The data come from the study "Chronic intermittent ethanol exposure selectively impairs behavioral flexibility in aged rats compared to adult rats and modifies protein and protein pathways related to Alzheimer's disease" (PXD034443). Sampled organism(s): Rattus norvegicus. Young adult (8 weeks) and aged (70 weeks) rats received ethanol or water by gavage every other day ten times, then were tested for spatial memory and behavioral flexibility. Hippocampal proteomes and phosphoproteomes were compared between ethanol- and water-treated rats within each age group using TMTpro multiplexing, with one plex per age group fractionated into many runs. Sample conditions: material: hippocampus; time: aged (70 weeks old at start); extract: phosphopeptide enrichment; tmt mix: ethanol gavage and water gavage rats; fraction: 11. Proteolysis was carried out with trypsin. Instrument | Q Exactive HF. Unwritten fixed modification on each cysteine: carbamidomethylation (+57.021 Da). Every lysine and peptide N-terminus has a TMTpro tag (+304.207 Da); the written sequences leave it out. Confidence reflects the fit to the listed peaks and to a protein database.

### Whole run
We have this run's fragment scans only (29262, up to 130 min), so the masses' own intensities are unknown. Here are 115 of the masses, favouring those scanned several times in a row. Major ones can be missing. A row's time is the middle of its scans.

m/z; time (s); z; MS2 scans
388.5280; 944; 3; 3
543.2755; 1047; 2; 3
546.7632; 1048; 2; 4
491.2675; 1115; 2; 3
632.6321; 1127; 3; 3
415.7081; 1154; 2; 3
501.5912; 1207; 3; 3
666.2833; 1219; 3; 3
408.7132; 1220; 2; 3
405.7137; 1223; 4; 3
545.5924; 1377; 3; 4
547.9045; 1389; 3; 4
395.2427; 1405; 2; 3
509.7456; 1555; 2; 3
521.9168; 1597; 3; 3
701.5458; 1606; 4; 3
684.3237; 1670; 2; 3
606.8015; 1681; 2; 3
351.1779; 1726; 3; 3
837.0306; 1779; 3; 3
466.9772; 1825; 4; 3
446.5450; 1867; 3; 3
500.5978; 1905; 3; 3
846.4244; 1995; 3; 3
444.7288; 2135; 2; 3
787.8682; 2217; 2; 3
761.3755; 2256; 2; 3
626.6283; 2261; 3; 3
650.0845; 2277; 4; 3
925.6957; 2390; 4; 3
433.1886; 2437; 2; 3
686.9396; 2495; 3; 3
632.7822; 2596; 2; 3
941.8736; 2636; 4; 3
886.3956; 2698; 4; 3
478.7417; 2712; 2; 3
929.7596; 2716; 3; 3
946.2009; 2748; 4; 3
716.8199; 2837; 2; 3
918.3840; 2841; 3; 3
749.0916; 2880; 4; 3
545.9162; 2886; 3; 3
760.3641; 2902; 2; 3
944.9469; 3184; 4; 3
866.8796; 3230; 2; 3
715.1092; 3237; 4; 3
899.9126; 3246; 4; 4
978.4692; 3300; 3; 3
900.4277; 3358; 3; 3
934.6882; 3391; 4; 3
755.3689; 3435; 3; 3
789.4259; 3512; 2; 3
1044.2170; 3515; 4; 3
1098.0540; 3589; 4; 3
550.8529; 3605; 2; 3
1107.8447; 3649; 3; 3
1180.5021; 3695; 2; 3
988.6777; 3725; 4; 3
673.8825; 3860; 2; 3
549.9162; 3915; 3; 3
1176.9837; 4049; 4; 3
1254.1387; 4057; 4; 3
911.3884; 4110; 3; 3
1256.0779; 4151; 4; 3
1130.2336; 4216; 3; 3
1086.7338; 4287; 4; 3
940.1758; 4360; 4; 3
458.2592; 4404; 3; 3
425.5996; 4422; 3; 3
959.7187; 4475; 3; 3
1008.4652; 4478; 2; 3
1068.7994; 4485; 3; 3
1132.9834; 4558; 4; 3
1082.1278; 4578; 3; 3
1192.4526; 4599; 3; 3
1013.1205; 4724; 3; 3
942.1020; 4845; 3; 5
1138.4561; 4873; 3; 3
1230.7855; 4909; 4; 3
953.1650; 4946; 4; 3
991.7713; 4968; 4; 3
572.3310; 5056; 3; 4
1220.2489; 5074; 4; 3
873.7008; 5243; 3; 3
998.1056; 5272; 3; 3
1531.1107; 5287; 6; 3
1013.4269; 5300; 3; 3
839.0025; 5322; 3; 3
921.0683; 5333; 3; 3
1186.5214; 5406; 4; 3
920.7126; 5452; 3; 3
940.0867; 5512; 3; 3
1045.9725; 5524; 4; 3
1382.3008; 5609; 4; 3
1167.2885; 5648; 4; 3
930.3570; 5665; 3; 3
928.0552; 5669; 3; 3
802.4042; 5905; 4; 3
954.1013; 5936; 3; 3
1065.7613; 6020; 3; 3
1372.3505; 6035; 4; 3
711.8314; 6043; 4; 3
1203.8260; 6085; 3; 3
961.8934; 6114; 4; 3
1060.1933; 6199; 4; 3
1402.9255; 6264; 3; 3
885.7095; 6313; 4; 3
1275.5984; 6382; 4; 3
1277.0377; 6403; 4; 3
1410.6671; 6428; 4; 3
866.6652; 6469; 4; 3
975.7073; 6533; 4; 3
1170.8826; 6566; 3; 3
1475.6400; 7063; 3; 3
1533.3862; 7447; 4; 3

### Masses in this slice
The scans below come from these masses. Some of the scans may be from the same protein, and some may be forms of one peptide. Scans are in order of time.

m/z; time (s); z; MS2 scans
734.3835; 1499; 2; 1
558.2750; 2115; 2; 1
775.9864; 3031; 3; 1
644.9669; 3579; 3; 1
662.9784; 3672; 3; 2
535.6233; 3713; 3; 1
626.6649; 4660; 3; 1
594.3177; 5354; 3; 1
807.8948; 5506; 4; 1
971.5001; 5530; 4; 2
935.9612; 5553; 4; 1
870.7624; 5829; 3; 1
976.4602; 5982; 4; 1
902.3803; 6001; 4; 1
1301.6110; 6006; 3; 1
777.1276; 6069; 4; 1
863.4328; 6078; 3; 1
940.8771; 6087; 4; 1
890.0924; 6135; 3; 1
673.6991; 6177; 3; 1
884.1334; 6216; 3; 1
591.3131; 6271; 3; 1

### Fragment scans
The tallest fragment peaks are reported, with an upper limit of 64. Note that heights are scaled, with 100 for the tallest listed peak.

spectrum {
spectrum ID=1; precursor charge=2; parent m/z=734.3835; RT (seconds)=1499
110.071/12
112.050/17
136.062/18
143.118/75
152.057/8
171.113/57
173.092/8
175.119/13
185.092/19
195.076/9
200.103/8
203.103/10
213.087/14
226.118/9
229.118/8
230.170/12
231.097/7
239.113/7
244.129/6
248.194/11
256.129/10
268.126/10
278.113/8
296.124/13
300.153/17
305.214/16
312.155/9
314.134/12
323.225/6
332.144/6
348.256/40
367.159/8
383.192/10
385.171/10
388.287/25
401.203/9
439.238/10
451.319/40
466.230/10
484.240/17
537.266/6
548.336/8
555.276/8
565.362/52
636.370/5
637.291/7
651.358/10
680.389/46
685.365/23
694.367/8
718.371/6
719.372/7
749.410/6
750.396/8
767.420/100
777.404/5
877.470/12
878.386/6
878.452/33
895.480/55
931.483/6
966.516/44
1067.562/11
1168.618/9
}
Potential peptides: none found

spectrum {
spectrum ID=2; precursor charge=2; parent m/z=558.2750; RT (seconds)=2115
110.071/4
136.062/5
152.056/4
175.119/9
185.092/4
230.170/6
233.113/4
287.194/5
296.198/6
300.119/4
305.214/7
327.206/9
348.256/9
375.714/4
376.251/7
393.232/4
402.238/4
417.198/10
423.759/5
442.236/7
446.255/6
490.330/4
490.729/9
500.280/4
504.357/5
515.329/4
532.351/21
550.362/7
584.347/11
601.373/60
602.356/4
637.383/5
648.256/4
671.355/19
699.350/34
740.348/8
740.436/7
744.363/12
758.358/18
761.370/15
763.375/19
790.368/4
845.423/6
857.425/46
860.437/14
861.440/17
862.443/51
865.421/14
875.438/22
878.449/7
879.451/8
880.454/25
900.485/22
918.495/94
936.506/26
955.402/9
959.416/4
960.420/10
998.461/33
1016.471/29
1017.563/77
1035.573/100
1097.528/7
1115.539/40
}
Potential peptides:
1. ARS[+79.9663]PSDV - high
Protein: G-protein coupled receptor 12 (Gpr12, P30951)
Marked peaks:
y2	233.113
int PSD	300.119
intact tag	305.214
a1	348.256
b1	376.251
b5-H3PO4^2	393.232
y4	417.198
b6-H2O^2	490.729
a2	504.357
b2-NH3	515.329
b2	532.351
b3-H3PO4	601.373
a3	671.355
b3	699.350
b5-H2O	865.421
b6-H3PO4	900.485
b6	998.461
parent	1115.539

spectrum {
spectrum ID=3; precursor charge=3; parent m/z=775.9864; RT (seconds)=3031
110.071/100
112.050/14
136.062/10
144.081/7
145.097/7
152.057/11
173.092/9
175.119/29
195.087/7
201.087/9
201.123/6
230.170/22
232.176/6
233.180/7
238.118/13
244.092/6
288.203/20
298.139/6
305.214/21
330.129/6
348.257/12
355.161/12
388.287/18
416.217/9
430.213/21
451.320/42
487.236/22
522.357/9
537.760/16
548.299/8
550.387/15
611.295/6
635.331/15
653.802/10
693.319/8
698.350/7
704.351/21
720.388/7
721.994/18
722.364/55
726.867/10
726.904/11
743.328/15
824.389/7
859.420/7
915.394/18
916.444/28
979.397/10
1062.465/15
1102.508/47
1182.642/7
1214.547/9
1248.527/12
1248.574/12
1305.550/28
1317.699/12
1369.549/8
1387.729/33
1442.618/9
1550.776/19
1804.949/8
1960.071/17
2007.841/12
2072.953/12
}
Potential peptides:
1. NESSHGGEFGCS[+79.9663]M[+15.9949]EELR - high
Protein: Plasma membrane calcium-transporting ATPase 2 (Atp2b2, P11506)
Marked peaks:
immonium H	110.071
y1	175.119
int HG	195.087
int GGE	244.092
y2	288.203
intact tag	305.214
b5^2	430.213
b7^2	487.236
b2	548.299
b3	635.331
b10^2	653.802
y5	693.319
b4-H2O	704.351
b4	722.364
parent-H3PO4^3	743.328
b5	859.420
b6	916.444
y8-H3PO4	979.397
b8	1102.508
y12-H3PO4	1369.549

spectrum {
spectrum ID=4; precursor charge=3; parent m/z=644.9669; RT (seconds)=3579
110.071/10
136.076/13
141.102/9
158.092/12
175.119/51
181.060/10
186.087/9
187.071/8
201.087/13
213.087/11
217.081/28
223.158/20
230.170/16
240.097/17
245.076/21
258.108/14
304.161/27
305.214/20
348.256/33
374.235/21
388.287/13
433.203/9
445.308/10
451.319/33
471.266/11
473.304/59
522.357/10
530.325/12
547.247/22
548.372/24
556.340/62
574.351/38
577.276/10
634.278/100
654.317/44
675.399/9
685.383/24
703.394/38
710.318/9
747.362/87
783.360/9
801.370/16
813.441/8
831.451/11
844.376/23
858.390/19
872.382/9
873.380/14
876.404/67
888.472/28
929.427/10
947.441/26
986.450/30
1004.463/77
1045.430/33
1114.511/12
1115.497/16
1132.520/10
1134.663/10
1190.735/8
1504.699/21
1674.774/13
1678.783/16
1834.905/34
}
Potential peptides:
1. S[+79.9663]VTEQGAELSNEER - high
Protein: 14-3-3 protein zeta/delta (Ywhaz, P63102)
Marked peaks:
y1-NH3	158.092
y1	175.119
int QG	186.087
int AE	201.087
int EQ-H2O	240.097
int EQ	258.108
y2	304.161
intact tag	305.214
y3	433.203
b2-H3PO4	473.304
y4	547.247
b3-H3PO4	574.351
y5	634.278
b3-H2O	654.317
b4-H3PO4	703.394
y6	747.362
b4-H2O	783.360
b4	801.370
b5-H3PO4	831.451
y7-H2O	858.390
y7	876.404
b6-H3PO4	888.472
b5	929.427
y8	947.441
b6	986.450
y9	1004.463
y10-H2O	1114.511
y10-NH3	1115.497
y10	1132.520

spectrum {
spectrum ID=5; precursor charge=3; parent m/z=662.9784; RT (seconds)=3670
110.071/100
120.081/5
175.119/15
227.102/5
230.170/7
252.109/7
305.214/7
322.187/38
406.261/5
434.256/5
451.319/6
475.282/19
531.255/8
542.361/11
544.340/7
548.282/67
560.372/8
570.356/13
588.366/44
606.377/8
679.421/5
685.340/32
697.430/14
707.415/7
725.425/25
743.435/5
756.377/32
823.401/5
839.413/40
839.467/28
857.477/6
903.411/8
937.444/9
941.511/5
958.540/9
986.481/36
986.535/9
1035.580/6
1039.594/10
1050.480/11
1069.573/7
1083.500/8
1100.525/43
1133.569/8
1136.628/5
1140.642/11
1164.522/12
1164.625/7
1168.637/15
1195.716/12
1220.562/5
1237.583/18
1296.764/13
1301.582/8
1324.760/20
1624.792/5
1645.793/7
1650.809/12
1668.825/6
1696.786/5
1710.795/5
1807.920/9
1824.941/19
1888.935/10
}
Potential peptides:
1. TS[+79.9663]IHNFM[+15.9949]AHPEFR - high
Protein: Plasma membrane calcium-transporting ATPase 2 (Atp2b2, P11506)
Marked peaks:
immonium H	110.071
immonium F	120.081
y1	175.119
int PE	227.102
int HN	252.109
intact tag	305.214
y2	322.187
b1	406.261
b2-H3PO4	475.282
y4-NH3	531.255
y4	548.282
b3-H3PO4	588.366
y5	685.340
b4-H3PO4	725.425
y6	756.377
b4	823.401
y7-CH4SO	839.413
b5-H3PO4	839.467
y7	903.411
b5	937.444
y8-CH4SO	986.481
b6-H3PO4	986.535
y8	1050.480
y9-CH4SO	1100.525
b7-H3PO4	1133.569
y9	1164.522
y10-CH4SO	1237.583
y10	1301.582

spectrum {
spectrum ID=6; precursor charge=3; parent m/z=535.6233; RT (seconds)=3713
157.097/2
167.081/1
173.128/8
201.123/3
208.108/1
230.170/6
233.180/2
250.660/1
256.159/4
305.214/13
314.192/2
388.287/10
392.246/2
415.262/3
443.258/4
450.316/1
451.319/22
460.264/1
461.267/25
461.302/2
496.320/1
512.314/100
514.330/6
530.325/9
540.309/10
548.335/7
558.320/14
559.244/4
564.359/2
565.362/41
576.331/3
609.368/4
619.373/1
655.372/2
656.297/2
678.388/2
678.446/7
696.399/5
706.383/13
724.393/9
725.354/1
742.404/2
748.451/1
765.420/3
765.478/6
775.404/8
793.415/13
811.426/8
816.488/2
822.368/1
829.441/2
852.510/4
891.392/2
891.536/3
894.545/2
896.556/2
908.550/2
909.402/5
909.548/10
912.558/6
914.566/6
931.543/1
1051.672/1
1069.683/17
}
Potential peptides:
1. SS[+79.9663]PPSSLNK - high
Protein: Plasma membrane calcium-transporting ATPase 2 (Atp2b2, P11506)
Marked peaks:
intact tag	305.214
b1	392.246
y1	451.319
b2-H3PO4	461.267
y2-NH3	548.335
b3-H3PO4	558.320
b2	559.244
y2	565.362
b4-H3PO4	655.372
b3	656.297
y3	678.446
b5-H3PO4	742.404
y4-NH3	748.451
y4	765.478
b5-H2O	822.368
b6-H3PO4	829.441
y5	852.510
b6-H2O	909.402
y6-H2O	931.543

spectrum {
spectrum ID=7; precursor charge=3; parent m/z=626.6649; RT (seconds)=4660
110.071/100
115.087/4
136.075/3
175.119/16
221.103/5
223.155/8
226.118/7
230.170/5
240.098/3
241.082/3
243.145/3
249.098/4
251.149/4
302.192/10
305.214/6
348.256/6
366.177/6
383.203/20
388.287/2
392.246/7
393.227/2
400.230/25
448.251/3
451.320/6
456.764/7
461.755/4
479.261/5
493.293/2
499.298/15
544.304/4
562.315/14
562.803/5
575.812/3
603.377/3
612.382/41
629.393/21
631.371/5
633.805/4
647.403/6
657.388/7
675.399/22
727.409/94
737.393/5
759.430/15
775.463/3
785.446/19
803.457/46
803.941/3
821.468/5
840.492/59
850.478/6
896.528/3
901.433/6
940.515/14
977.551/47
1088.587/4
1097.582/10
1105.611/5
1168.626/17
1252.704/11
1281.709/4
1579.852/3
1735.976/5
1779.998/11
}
Potential peptides:
1. STS[+79.9663]IQHIDIVPQR - high
Protein: Synemin (Synm, G3V9G5)
Marked peaks:
immonium H	110.071
y1	175.119
int HI-CO	223.155
int PQ	226.118
int HI	251.149
intact tag	305.214
int HID	366.177
y3-NH3	383.203
b1	392.246
y3	400.230
int HIDI	479.261
b2	493.293
y4	499.298
y9-H2O^2	544.304
b3-H3PO4	562.315
y5	612.382
b8^2	633.805
b4-H3PO4	675.399
y6	727.409
b5-H3PO4	803.457
y7	840.492
b5	901.433
b6-H3PO4	940.515
y8	977.551
y9-NH3	1088.587
y9	1105.611
b8-H3PO4	1168.626
b9-H3PO4	1281.709

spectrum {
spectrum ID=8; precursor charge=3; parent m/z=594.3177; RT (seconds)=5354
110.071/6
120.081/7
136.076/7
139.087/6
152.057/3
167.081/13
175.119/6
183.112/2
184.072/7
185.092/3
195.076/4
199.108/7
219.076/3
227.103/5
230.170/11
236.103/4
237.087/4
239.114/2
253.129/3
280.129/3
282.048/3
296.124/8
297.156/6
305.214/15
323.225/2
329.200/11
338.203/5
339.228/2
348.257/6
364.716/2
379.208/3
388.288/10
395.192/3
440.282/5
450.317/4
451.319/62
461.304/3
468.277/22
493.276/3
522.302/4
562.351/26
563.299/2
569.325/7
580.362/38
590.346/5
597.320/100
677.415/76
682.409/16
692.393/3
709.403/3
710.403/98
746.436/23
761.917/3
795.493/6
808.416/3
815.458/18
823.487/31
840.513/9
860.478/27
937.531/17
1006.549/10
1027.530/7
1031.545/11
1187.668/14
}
Potential peptides:
1. YEILNS[+79.9663]PEK - high
Protein: 14-3-3 protein zeta/delta (Ywhaz, P63102) (or a close relative)
Marked peaks:
immonium Y	136.076
int PE-CO	199.108
int PE	227.103
int NS[+79.9663]	282.048
intact tag	305.214
a1	440.282
y1	451.319
b1	468.277
y2-H2O	562.351
a2	569.325
y2	580.362
b2	597.320
y3	677.415
a3	682.409
b3-H2O	692.393
b3	710.403
y4-H3PO4	746.436
a4	795.493
b4	823.487
y5-H3PO4	860.478
b5	937.531
b6-H3PO4	1006.549

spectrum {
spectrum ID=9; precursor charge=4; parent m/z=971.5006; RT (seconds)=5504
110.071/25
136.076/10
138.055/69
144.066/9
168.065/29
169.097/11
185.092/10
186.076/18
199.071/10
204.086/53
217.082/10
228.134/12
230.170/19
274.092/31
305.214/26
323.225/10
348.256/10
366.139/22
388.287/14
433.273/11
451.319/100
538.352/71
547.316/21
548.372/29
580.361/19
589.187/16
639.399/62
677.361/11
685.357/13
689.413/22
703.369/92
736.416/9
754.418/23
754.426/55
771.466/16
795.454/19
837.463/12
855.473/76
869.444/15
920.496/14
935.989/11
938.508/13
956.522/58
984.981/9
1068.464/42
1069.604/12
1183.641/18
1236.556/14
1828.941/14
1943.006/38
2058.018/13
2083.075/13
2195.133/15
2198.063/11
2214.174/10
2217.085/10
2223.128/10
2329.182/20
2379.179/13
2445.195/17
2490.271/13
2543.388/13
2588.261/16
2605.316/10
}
Potential peptides:
1. QNSS[+79.9663]PPSSLNKNNSAIDSGINLTTDTSK - medium
2. QNS[+79.9663]SPPSSLNKNNSAIDSGINLTTDTSK - very low
Protein: Plasma membrane calcium-transporting ATPase 2 (Atp2b2, P11506)
Marked peaks (first sequence):
int PS	185.092
int TD-H2O	199.071
int TD	217.082
int LN	228.134
intact tag	305.214
b1	433.273
y1	451.319
y2	538.352
b2	547.316
y3	639.399
b4-H3PO4	703.369
y4-H2O	736.416
y4	754.426
y5-H2O	837.463
y5	855.473
y6-H2O	938.508
y6	956.522
y7	1069.604
y8	1183.641
b11	1828.941
b15-NH3	2198.063

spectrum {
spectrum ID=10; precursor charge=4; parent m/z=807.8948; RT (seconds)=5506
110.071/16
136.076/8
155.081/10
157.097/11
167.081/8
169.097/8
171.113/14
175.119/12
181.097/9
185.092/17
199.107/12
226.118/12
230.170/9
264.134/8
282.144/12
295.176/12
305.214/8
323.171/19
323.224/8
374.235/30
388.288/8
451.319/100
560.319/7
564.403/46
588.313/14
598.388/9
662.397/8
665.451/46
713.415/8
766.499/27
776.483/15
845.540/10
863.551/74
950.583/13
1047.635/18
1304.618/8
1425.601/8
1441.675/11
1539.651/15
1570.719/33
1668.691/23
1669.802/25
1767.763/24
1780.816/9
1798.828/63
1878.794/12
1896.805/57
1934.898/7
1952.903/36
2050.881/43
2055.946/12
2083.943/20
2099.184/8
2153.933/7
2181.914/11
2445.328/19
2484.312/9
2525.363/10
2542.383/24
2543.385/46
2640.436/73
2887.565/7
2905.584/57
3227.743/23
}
Potential peptides:
1. S[+79.9663]PGSGSQSSGWHEVEPGMPSPTTLK - fairly high
2. SPGS[+79.9663]GSQSSGWHEVEPGMPSPTTLK - very low
Protein: Nuclear factor 1 A-type (Nfia, P09414)
Marked peaks (first sequence):
immonium H	110.071
int PG	155.081
int PS-CO	157.097
int PS-H2O	167.081
int PT-CO	171.113
int PT-H2O	181.097
int PS	185.092
int PT	199.107
int PSP-H2O	264.134
int PSP	282.144
intact tag	305.214
y1	451.319
y2	564.403
y3	665.451
y4	766.499
y5-H2O	845.540
y5	863.551
y6	950.583
y7	1047.635
b11-H3PO4	1304.618
b12-H3PO4	1441.675
b12	1539.651
b13-H3PO4	1570.719
b13	1668.691
b14	1767.763
b15-H3PO4	1798.828
b15-H2O	1878.794
b15	1896.805
b17-H3PO4	1952.903
b17	2050.881
b18-H3PO4	2083.943
a18	2153.933
b18	2181.914

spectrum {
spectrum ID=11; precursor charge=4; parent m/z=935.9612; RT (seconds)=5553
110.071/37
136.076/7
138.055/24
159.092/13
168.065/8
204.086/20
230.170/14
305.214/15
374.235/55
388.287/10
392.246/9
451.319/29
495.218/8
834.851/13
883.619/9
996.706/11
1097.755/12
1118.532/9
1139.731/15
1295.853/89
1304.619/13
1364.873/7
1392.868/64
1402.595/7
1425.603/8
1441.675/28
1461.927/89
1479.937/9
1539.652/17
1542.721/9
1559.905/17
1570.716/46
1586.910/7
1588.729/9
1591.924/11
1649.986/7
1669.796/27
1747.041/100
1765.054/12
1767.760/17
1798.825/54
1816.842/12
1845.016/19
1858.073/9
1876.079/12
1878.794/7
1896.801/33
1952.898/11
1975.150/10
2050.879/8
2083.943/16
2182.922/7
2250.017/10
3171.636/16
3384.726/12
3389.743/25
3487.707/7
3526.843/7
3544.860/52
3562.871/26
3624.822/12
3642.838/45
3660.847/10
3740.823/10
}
Relative to scan 10, this peptide measures about 512.27 Da heavier. The peaks in common include scan 10's b12, b14, b15, b17 and y1. Moved by the same mass: that scan's y7 to 1559.905 (y8 here).
Potential peptides:
1. S[+79.9663]PGSGSQSSGWHEVEPGMPS[+79.9663]PTTLKK - fairly high
Protein: Nuclear factor 1 A-type (Nfia, P09414)
Marked peaks:
immonium H	110.071
immonium W	159.092
intact tag	305.214
y1	451.319
int HEVE	495.218
b13^2	834.851
y2	883.619
y3	996.706
y4	1097.755
b10-H3PO4	1118.532
y6	1295.853
b11-H3PO4	1304.619
y7-H3PO4	1364.873
b11	1402.595
b12-H3PO4	1441.675
y8-H3PO4	1461.927
b12	1539.652
y8	1559.905
b13-H3PO4	1570.716
y10-H3PO4	1649.986
b14-H3PO4	1669.796
y11-H3PO4	1747.041
b14	1767.760
b15-H3PO4	1798.825
y11	1845.016
y12-H3PO4	1876.079
b15-H2O	1878.794
b15	1896.801
b17-H3PO4	1952.898
y13-H3PO4	1975.150
b17	2050.879
b18-H3PO4	2083.943
y25-H3PO4	3171.636
parent	3740.823

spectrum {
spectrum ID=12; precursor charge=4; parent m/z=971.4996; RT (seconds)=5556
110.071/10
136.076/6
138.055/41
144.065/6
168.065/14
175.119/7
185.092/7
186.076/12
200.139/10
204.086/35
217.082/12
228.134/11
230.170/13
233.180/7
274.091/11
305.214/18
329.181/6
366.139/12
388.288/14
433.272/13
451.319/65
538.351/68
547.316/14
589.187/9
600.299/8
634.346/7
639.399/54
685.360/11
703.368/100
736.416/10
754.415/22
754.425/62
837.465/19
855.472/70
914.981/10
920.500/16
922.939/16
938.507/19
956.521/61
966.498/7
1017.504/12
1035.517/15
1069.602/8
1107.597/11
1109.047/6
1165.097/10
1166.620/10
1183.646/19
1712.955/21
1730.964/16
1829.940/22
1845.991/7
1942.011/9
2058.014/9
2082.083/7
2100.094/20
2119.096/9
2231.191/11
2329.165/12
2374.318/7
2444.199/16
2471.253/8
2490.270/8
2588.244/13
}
Potential peptides:
1. QNSS[+79.9663]PPSSLNKNNSAIDSGINLTTDTSK - fairly high
Protein: Plasma membrane calcium-transporting ATPase 2 (Atp2b2, P11506)
Marked peaks:
int PS	185.092
int LN-CO	200.139
int TD	217.082
int LN	228.134
intact tag	305.214
int NLT	329.181
b1	433.272
y1	451.319
y2	538.351
b2	547.316
b3	634.346
y3	639.399
b4-H3PO4	703.368
y4-H2O	736.416
y4	754.425
y5-H2O	837.465
y5	855.472
b11^2	914.981
y6-H2O	938.507
y6	956.521
y7	1069.602
y8-NH3	1166.620
y8	1183.646
b11-H3PO4	1730.964

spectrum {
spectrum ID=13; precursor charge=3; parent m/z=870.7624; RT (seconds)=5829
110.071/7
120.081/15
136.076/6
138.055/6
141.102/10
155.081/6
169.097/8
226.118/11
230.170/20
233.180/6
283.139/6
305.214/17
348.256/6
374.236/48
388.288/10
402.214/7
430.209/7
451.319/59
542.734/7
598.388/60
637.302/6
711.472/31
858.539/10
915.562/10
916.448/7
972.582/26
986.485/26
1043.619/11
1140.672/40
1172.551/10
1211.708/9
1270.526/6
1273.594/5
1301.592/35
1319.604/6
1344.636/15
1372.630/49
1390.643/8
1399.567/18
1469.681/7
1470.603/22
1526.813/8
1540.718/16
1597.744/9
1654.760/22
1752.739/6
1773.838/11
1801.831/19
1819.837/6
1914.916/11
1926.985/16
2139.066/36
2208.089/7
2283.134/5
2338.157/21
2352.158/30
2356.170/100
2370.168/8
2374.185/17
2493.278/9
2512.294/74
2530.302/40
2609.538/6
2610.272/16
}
Potential peptides:
1. S[+79.9663]PDREDGEEAPAGGFLFK - high
Protein: Synemin (Synm, G3V9G5)
Marked peaks:
immonium F	120.081
int AP-CO	141.102
int AP	169.097
int PAG	226.118
int PAGG	283.139
intact tag	305.214
int PAGGF	430.209
y1	451.319
b6^2	542.734
y2	598.388
y3	711.472
y4	858.539
y5	915.562
y6	972.582
b6-H3PO4	986.485
y7	1043.619
y8	1140.672
b8-H3PO4	1172.551
y9	1211.708
b8	1270.526
b9-H3PO4	1301.592
b10-H3PO4	1372.630
b9	1399.567
b11-H3PO4	1469.681
b10	1470.603
y12	1526.813
b12-H3PO4	1540.718
b13-H3PO4	1597.744
b14-H3PO4	1654.760
b14	1752.739
b15-H3PO4	1801.831
b16-H3PO4	1914.916
y15	1926.985
y17	2139.066
parent	2610.272

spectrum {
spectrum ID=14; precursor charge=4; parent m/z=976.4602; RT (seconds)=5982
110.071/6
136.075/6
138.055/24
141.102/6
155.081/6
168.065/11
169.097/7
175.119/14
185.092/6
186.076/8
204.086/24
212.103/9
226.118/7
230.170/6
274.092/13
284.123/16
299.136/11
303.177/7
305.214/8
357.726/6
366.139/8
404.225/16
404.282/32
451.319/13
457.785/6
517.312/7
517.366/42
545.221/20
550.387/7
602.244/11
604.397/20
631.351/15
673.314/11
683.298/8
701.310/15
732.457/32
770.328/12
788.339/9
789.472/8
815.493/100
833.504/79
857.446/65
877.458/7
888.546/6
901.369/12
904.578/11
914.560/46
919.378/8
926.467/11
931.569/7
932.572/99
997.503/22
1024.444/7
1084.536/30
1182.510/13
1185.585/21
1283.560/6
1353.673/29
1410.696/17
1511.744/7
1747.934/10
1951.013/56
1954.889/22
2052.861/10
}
Potential peptides:
1. VLSQTVPSSGTN[+0.9840]GVSMPADCTGPATSAS[+79.9663]PENLTQR - low
2. VLSQTVPSSGTNGVSMPADCTGPATSAS[+79.9663]PENLTQR as its M+1 isotope - very low
Protein: Ran-binding protein 3 (Ranbp3, A0A8I5ZVI9)
Marked peaks (first sequence):
int PA-CO	141.102
int GP	155.081
int PA	169.097
y1	175.119
int PS	185.092
int GPA	226.118
int PAD	284.123
y2	303.177
intact tag	305.214
y3	404.225
b1	404.282
y4	517.312
b2	517.366
int PSSGTN[+0.9840]	545.221
b3	604.397
y5	631.351
b4	732.457
b5-H2O	815.493
b5	833.504
y7	857.446
a6	904.578
b6-H2O	914.560
y8-H3PO4	926.467
b6	932.572
y9-H3PO4	997.503
y8	1024.444
y10-H3PO4	1084.536
y10	1182.510
y11-H3PO4	1185.585
y11	1283.560
y13-H3PO4	1353.673
y14-H3PO4	1410.696
y15-H3PO4	1511.744
y19-H3PO4	1954.889
y19	2052.861

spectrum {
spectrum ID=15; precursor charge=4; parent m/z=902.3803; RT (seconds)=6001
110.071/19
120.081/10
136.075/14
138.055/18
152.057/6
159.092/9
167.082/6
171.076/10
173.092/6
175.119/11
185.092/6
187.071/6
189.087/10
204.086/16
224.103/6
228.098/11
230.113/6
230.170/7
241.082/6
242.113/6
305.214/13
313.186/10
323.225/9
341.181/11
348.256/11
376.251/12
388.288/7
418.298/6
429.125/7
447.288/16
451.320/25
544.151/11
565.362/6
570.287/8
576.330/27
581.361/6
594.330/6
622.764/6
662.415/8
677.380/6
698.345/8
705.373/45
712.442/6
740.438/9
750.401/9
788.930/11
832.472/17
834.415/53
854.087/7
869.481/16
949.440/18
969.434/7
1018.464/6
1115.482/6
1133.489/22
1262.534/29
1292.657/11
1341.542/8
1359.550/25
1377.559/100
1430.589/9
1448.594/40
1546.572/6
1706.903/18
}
Potential peptides:
1. AAEEEDS[+79.9663]DEDAVLAPSGVTGAGAGDDGDGQATGST - fairly high
Protein: Ran-binding protein 3 (Ranbp3, A0A8I5ZVI9)
Marked peaks:
int PS-H2O	167.082
int AT	173.092
int PS	185.092
int DA	187.071
y2-H2O	189.087
int PSG-H2O	224.103
int TGA	230.113
int PSG	242.113
intact tag	305.214
int PSGV	341.181
a1	348.256
b1	376.251
b2	447.288
b3	576.330
a4	677.380
b4	705.373
b5	834.415
b6	949.440
b7-H3PO4	1018.464
b8-H3PO4	1133.489
b9-H3PO4	1262.534
b10-H3PO4	1377.559
b11-H3PO4	1448.594
b11	1546.572

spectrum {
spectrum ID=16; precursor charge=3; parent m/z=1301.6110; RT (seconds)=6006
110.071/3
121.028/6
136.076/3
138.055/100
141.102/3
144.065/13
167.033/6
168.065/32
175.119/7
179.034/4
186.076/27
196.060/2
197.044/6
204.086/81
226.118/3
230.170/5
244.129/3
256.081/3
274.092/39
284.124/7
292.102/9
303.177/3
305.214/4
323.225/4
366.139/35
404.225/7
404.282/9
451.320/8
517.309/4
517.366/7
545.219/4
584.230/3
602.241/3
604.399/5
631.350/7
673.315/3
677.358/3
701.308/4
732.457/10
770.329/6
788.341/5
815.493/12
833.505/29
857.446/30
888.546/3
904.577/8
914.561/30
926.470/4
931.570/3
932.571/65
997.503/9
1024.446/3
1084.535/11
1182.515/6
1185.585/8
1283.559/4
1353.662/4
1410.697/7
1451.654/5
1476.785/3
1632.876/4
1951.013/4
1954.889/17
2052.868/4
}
Potential peptides:
1. VLSQTVPSSGTN[+0.9840]GVSMPADCTGPATSAS[+79.9663]PENLTQR - fairly high
Protein: Ran-binding protein 3 (Ranbp3, A0A8I5ZVI9)
Marked peaks:
y1	175.119
int GPA	226.118
int GVS	244.129
int PAD	284.124
y2	303.177
intact tag	305.214
y3	404.225
b1	404.282
y4	517.309
b2	517.366
int PSSGTN[+0.9840]	545.219
b3	604.399
y5	631.350
b4	732.457
b5-H2O	815.493
b5	833.505
y7	857.446
a6	904.577
b6-H2O	914.561
y8-H3PO4	926.470
b6	932.571
y9-H3PO4	997.503
y8	1024.446
y10-H3PO4	1084.535
y10	1182.515
y11-H3PO4	1185.585
y11	1283.559
y14-H3PO4	1410.697
y13	1451.654
b12	1476.785
b14	1632.876
y19-H3PO4	1954.889
y19	2052.868

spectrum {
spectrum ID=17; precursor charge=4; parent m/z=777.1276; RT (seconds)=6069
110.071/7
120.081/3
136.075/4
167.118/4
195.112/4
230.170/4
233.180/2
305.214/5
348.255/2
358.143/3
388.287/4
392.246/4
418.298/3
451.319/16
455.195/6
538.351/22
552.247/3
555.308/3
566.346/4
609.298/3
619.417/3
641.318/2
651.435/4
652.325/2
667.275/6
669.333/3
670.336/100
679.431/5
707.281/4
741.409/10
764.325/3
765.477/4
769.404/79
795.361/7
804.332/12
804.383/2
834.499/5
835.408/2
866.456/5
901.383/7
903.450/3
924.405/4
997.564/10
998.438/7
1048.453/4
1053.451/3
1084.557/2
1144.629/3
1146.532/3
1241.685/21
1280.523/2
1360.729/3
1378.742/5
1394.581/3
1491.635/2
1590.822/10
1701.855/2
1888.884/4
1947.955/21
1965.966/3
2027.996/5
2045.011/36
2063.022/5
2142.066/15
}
Potential peptides:
1. SYDVPPPPMEPDHPFYS[+79.9663]NISK - high
Protein: Phosphoglycerate mutase 1 (Pgam1, P25113)
Marked peaks:
immonium H	110.071
immonium F	120.081
immonium Y	136.075
int PP-CO	167.118
int PP	195.112
intact tag	305.214
int PME	358.143
b1	392.246
y1	451.319
int PPME	455.195
y2	538.351
int PPPME	552.247
b2	555.308
y3	651.435
b3-H2O	652.325
int PPMEPD	667.275
b3	670.336
int PMEPDH	707.281
a4	741.409
y4	765.477
b4	769.404
y5-H3PO4	834.499
b5	866.456
y6-H3PO4	997.564
y7-H3PO4	1144.629
y8-H3PO4	1241.685
y9-H3PO4	1378.742
y11-H3PO4	1590.822
y14-H3PO4	1947.955
y15-H3PO4	2045.011
y16-H3PO4	2142.066

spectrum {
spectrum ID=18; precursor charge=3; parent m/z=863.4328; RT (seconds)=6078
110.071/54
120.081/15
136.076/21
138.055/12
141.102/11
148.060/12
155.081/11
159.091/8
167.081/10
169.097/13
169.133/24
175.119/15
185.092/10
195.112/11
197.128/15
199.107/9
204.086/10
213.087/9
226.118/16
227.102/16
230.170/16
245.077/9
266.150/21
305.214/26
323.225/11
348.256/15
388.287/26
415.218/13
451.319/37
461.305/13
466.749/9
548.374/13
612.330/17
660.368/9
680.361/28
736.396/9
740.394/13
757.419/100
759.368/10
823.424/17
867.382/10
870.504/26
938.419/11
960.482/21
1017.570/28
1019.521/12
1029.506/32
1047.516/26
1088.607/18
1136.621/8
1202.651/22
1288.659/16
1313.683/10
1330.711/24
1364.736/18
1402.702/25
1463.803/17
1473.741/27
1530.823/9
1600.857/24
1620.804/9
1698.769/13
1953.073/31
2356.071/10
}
Potential peptides:
1. S[+79.9663]QSFSHSIQNAFLPPSSITR - medium
2. SQSFS[+79.9663]HSIQNAFLPPSSITR - very low
3. SQS[+79.9663]FSHSIQNAFLPPSSITR - very low
Protein: Similar to KIAA1128 protein (Predicted), isoform CRA_a (Ccser2, A6K9I4)
Marked peaks (first sequence):
immonium H	110.071
immonium F	120.081
int PS-H2O	167.081
y1	175.119
int PS	185.092
int PP	195.112
intact tag	305.214
y6	660.368
b4-H3PO4	736.396
y7-NH3	740.394
y7	757.419
b5-H3PO4	823.424
y8	870.504
b6-H3PO4	960.482
y9	1017.570
b7-H3PO4	1047.516
y10	1088.607
y11	1202.651
b9-H3PO4	1288.659
y12-NH3	1313.683
y12	1330.711
b10-H3PO4	1402.702
b11-H3PO4	1473.741
y14	1530.823
b12-H3PO4	1620.804

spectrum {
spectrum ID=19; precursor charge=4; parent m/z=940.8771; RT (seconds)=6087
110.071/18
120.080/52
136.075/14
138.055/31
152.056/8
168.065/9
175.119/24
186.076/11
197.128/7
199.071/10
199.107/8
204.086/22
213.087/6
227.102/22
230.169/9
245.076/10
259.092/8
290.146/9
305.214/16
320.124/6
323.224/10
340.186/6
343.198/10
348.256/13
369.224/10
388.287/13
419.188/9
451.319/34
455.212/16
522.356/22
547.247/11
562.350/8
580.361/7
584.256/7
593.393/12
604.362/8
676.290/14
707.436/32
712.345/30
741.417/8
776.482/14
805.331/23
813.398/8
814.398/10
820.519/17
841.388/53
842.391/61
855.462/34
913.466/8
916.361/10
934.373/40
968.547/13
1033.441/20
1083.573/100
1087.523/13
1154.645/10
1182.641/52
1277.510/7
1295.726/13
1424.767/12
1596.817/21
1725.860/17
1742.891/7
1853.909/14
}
Potential peptides:
1. YEDEVFGDS[+79.9663]EPELDEESEDEVEEEQEDR - low
2. YEDEVFGDSEPELDEES[+79.9663]EDEVEEEQEDR - very low
Protein: G3BP stress granule assembly factor 2 (G3bp2, A0ABK0L449)
Marked peaks (first sequence):
immonium F	120.080
immonium Y	136.075
y1	175.119
y2	290.146
intact tag	305.214
int FGD	320.124
int PEL	340.186
y3	419.188
int PELD	455.212
y4	547.247
int PELDE	584.256
y5	676.290
b3	712.345
y6	805.331
a4	813.398
b4	841.388
y7-H2O	916.361
y7	934.373
y8	1033.441
b6	1087.523
y10	1277.510

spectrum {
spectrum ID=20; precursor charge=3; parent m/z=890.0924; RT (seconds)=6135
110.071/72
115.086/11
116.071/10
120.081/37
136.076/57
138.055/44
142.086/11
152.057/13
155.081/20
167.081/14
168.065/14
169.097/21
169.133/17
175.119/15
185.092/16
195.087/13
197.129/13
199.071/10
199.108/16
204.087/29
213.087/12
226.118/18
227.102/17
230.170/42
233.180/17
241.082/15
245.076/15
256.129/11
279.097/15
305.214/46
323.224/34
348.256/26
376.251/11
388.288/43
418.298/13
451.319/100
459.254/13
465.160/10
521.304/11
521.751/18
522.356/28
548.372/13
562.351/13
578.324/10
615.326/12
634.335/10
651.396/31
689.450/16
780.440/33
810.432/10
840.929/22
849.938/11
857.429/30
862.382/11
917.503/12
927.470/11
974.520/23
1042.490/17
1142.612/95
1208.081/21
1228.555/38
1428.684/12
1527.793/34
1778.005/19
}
Potential peptides:
1. FS[+79.9663]GWYDADLSPAGHEEAK - high
Protein: Phosphoglycerate mutase 1 (Pgam1, P25113)
Marked peaks:
immonium H	110.071
immonium F	120.081
immonium Y	136.076
int SP-H2O	167.081
int PA	169.097
int SP	185.092
int GH	195.087
int PAG	226.118
int SPA	256.129
int YD	279.097
intact tag	305.214
y1	451.319
y5^2	459.254
int YDAD	465.160
b2-H3PO4	521.304
y2	522.356
b3-H3PO4	578.324
y9^2	615.326
y3	651.396
y4	780.440
parent-H3PO4^3	857.429
b4	862.382
y5	917.503
b5-H3PO4	927.470
y6	974.520
b6-H3PO4	1042.490
y8	1142.612
b8-H3PO4	1228.555
b10-H3PO4	1428.684

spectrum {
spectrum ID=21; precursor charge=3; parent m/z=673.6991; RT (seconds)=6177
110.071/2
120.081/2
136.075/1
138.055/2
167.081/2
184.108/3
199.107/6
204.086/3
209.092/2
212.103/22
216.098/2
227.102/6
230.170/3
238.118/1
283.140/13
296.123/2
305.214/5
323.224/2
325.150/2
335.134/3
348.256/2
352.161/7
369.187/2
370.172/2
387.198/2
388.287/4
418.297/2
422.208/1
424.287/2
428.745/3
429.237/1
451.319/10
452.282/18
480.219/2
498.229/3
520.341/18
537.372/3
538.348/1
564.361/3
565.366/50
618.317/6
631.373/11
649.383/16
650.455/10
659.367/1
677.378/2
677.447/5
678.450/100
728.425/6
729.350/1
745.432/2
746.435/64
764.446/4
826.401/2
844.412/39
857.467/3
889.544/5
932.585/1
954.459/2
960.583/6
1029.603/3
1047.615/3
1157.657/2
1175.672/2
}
Potential peptides:
1. FLIPNASQPES[+79.9663]K - high
Protein: 14-3-3 protein zeta/delta (Ywhaz, P63102)
Marked peaks:
immonium F	120.081
int PN-CO	184.108
int PE-CO	199.107
int PE-H2O	209.092
int PN	212.103
int SQ	216.098
int PE	227.102
int PNA	283.140
intact tag	305.214
int PNAS	370.172
a1	424.287
y1	451.319
b1	452.282
int PNASQ	498.229
y2-H3PO4	520.341
a2	537.372
b2	565.366
y2	618.317
y3-H3PO4	649.383
a3	650.455
b3	678.450
y3-H2O	729.350
y4-H3PO4	746.435
y4-H2O	826.401
y4	844.412
b5	889.544
a6	932.585
y5-H2O	954.459
b6	960.583
b7-H2O	1029.603
b7	1047.615
b8-H2O	1157.657
b8	1175.672

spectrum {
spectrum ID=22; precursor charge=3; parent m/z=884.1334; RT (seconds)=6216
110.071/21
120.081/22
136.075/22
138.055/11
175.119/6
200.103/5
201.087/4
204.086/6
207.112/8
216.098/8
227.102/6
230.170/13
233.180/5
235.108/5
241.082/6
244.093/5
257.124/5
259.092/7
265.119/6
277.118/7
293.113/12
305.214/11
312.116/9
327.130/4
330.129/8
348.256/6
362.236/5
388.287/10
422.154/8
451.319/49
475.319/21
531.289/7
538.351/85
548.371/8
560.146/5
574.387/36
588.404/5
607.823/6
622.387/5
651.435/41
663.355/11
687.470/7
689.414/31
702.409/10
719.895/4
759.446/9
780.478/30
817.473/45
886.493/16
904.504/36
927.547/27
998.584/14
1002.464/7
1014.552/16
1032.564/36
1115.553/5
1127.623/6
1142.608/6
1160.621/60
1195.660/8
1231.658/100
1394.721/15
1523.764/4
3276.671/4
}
Potential peptides:
1. GIVDQSQQAYQ[+0.9840]EAFEISK - fairly high
2. GIVDQSQQAYQEAFEISK as its M+1 isotope - very low
Protein: 14-3-3 protein zeta/delta (Ywhaz, P63102)
Marked peaks (first sequence):
immonium F	120.081
immonium Y	136.075
int QA	200.103
int EA	201.087
int AY-CO	207.112
int QS	216.098
int AY	235.108
int Q[+0.9840]E-H2O	241.082
int DQ	244.093
int QQ	257.124
int Q[+0.9840]E	259.092
int YQ[+0.9840]-CO	265.119
int FE	277.118
int YQ[+0.9840]	293.113
intact tag	305.214
int Q[+0.9840]EA-H2O	312.116
int Q[+0.9840]EA	330.129
b1	362.236
int YQ[+0.9840]E	422.154
y1	451.319
b2	475.319
y2	538.351
b3	574.387
y3	651.435
b4	689.414
y4	780.478
b5	817.473
b6-H2O	886.493
b6	904.504
y5	927.547
y6	998.584
b7-H2O	1014.552
b7	1032.564
y7	1127.623
b8-H2O	1142.608
b8	1160.621
b9	1231.658
b10	1394.721
b11	1523.764

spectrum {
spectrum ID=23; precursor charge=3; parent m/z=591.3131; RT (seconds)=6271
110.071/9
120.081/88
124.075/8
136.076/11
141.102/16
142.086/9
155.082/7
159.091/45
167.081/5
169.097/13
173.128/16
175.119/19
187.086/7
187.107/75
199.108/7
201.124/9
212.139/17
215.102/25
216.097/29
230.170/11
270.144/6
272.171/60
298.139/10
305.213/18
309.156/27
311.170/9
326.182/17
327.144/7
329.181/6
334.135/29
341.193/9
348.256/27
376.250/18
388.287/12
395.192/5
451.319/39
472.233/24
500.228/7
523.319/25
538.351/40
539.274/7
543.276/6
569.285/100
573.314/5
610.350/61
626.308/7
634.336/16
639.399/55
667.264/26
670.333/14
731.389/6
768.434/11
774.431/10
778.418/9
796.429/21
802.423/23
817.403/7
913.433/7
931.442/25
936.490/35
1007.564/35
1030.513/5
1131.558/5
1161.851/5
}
Potential peptides:
1. AFSWAS[+79.9663]VTSK - high
Protein: G3BP stress granule assembly factor 2 (G3bp2, A0ABK0L449)
Marked peaks:
immonium F	120.081
immonium W	159.091
intact tag	305.213
a1	348.256
b1	376.250
y1	451.319
b2	523.319
y2	538.351
b3	610.350
y3	639.399
a4	768.434
b4-H2O	778.418
b4	796.429
b6-H3PO4	936.490

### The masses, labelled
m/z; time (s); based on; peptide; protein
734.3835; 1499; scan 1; unknown; -
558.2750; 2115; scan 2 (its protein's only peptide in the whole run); ARS[+79.9663]PSDV; Gpr12 (rests on one peptide)
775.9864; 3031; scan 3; NESSHGGEFGCS[+79.9663]M[+15.9949]EELR; Atp2b2
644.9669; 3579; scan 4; S[+79.9663]VTEQGAELSNEER; Ywhaz
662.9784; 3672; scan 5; TS[+79.9663]IHNFM[+15.9949]AHPEFR; Atp2b2
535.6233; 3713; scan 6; SS[+79.9663]PPSSLNK; Atp2b2
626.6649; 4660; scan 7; STS[+79.9663]IQHIDIVPQR; Synm
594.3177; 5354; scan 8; YEILNS[+79.9663]PEK; Ywhaz (or a close relative)
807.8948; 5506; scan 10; S[+79.9663]PGSGSQSSGWHEVEPGMPSPTTLK (site uncertain); Nfia
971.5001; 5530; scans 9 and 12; QNSS[+79.9663]PPSSLNKNNSAIDSGINLTTDTSK; Atp2b2
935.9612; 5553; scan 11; S[+79.9663]PGSGSQSSGWHEVEPGMPS[+79.9663]PTTLKK; Nfia
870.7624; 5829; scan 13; S[+79.9663]PDREDGEEAPAGGFLFK; Synm
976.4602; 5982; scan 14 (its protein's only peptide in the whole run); VLSQTVPSSGTN[+0.9840]GVSMPADCTGPATSAS[+79.9663]PENLTQR (uncertain); Ranbp3 (rests on one peptide)
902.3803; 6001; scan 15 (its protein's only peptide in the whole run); AAEEEDS[+79.9663]DEDAVLAPSGVTGAGAGDDGDGQATGST; Ranbp3 (rests on one peptide)
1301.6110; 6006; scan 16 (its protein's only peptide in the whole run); VLSQTVPSSGTN[+0.9840]GVSMPADCTGPATSAS[+79.9663]PENLTQR; Ranbp3 (rests on one peptide)
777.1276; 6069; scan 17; SYDVPPPPMEPDHPFYS[+79.9663]NISK; Pgam1
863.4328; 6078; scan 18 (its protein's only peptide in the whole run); S[+79.9663]QSFSHSIQNAFLPPSSITR (site uncertain); Ccser2 (rests on one peptide)
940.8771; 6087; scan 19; YEDEVFGDS[+79.9663]EPELDEESEDEVEEEQEDR (site uncertain); G3bp2
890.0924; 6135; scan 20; FS[+79.9663]GWYDADLSPAGHEEAK; Pgam1
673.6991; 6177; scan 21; FLIPNASQPES[+79.9663]K; Ywhaz
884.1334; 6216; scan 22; GIVDQSQQAYQ[+0.9840]EAFEISK; Ywhaz
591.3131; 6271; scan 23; AFSWAS[+79.9663]VTSK; G3bp2

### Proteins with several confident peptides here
- Scans 3, 5, 6, 9 and 12: 4 peptides of Plasma membrane calcium-transporting ATPase 2 (Atp2b2, P11506). These scans cover residues 16-32, 1162-1174 and 1198-1225 of its 1243 residues.
- Scans 4, 8, 21 and 22: 4 peptides of 14-3-3 protein zeta/delta (Ywhaz, P63102). These scans cover residues 28-41, 104-115, 140-157 and 179-187 of its 245 residues. 1 of the peptides could also come from a close relative.
- Scans 7 and 13: 2 peptides of Synemin (Synm, G3V9G5). These scans cover residues 1047-1064 and 1300-1312 of its 1557 residues.
- Scans 10 and 11: 2 peptides of Nuclear factor 1 A-type (Nfia, P09414). These scans cover residues 300-325 of its 509 residues.
- Scans 14, 15 and 16: 2 peptides of Ran-binding protein 3 (Ranbp3, A0A8I5ZVI9). These scans cover residues 214-248 and 560-594 of its 594 residues.
- Scans 17 and 20: 2 peptides of Phosphoglycerate mutase 1 (Pgam1, P25113). These scans cover residues 22-39 and 118-138 of its 254 residues.
- Scans 19 and 23: 2 peptides of G3BP stress granule assembly factor 2 (G3bp2, A0ABK0L449). These scans cover residues 150-177 and 260-269 of its 499 residues.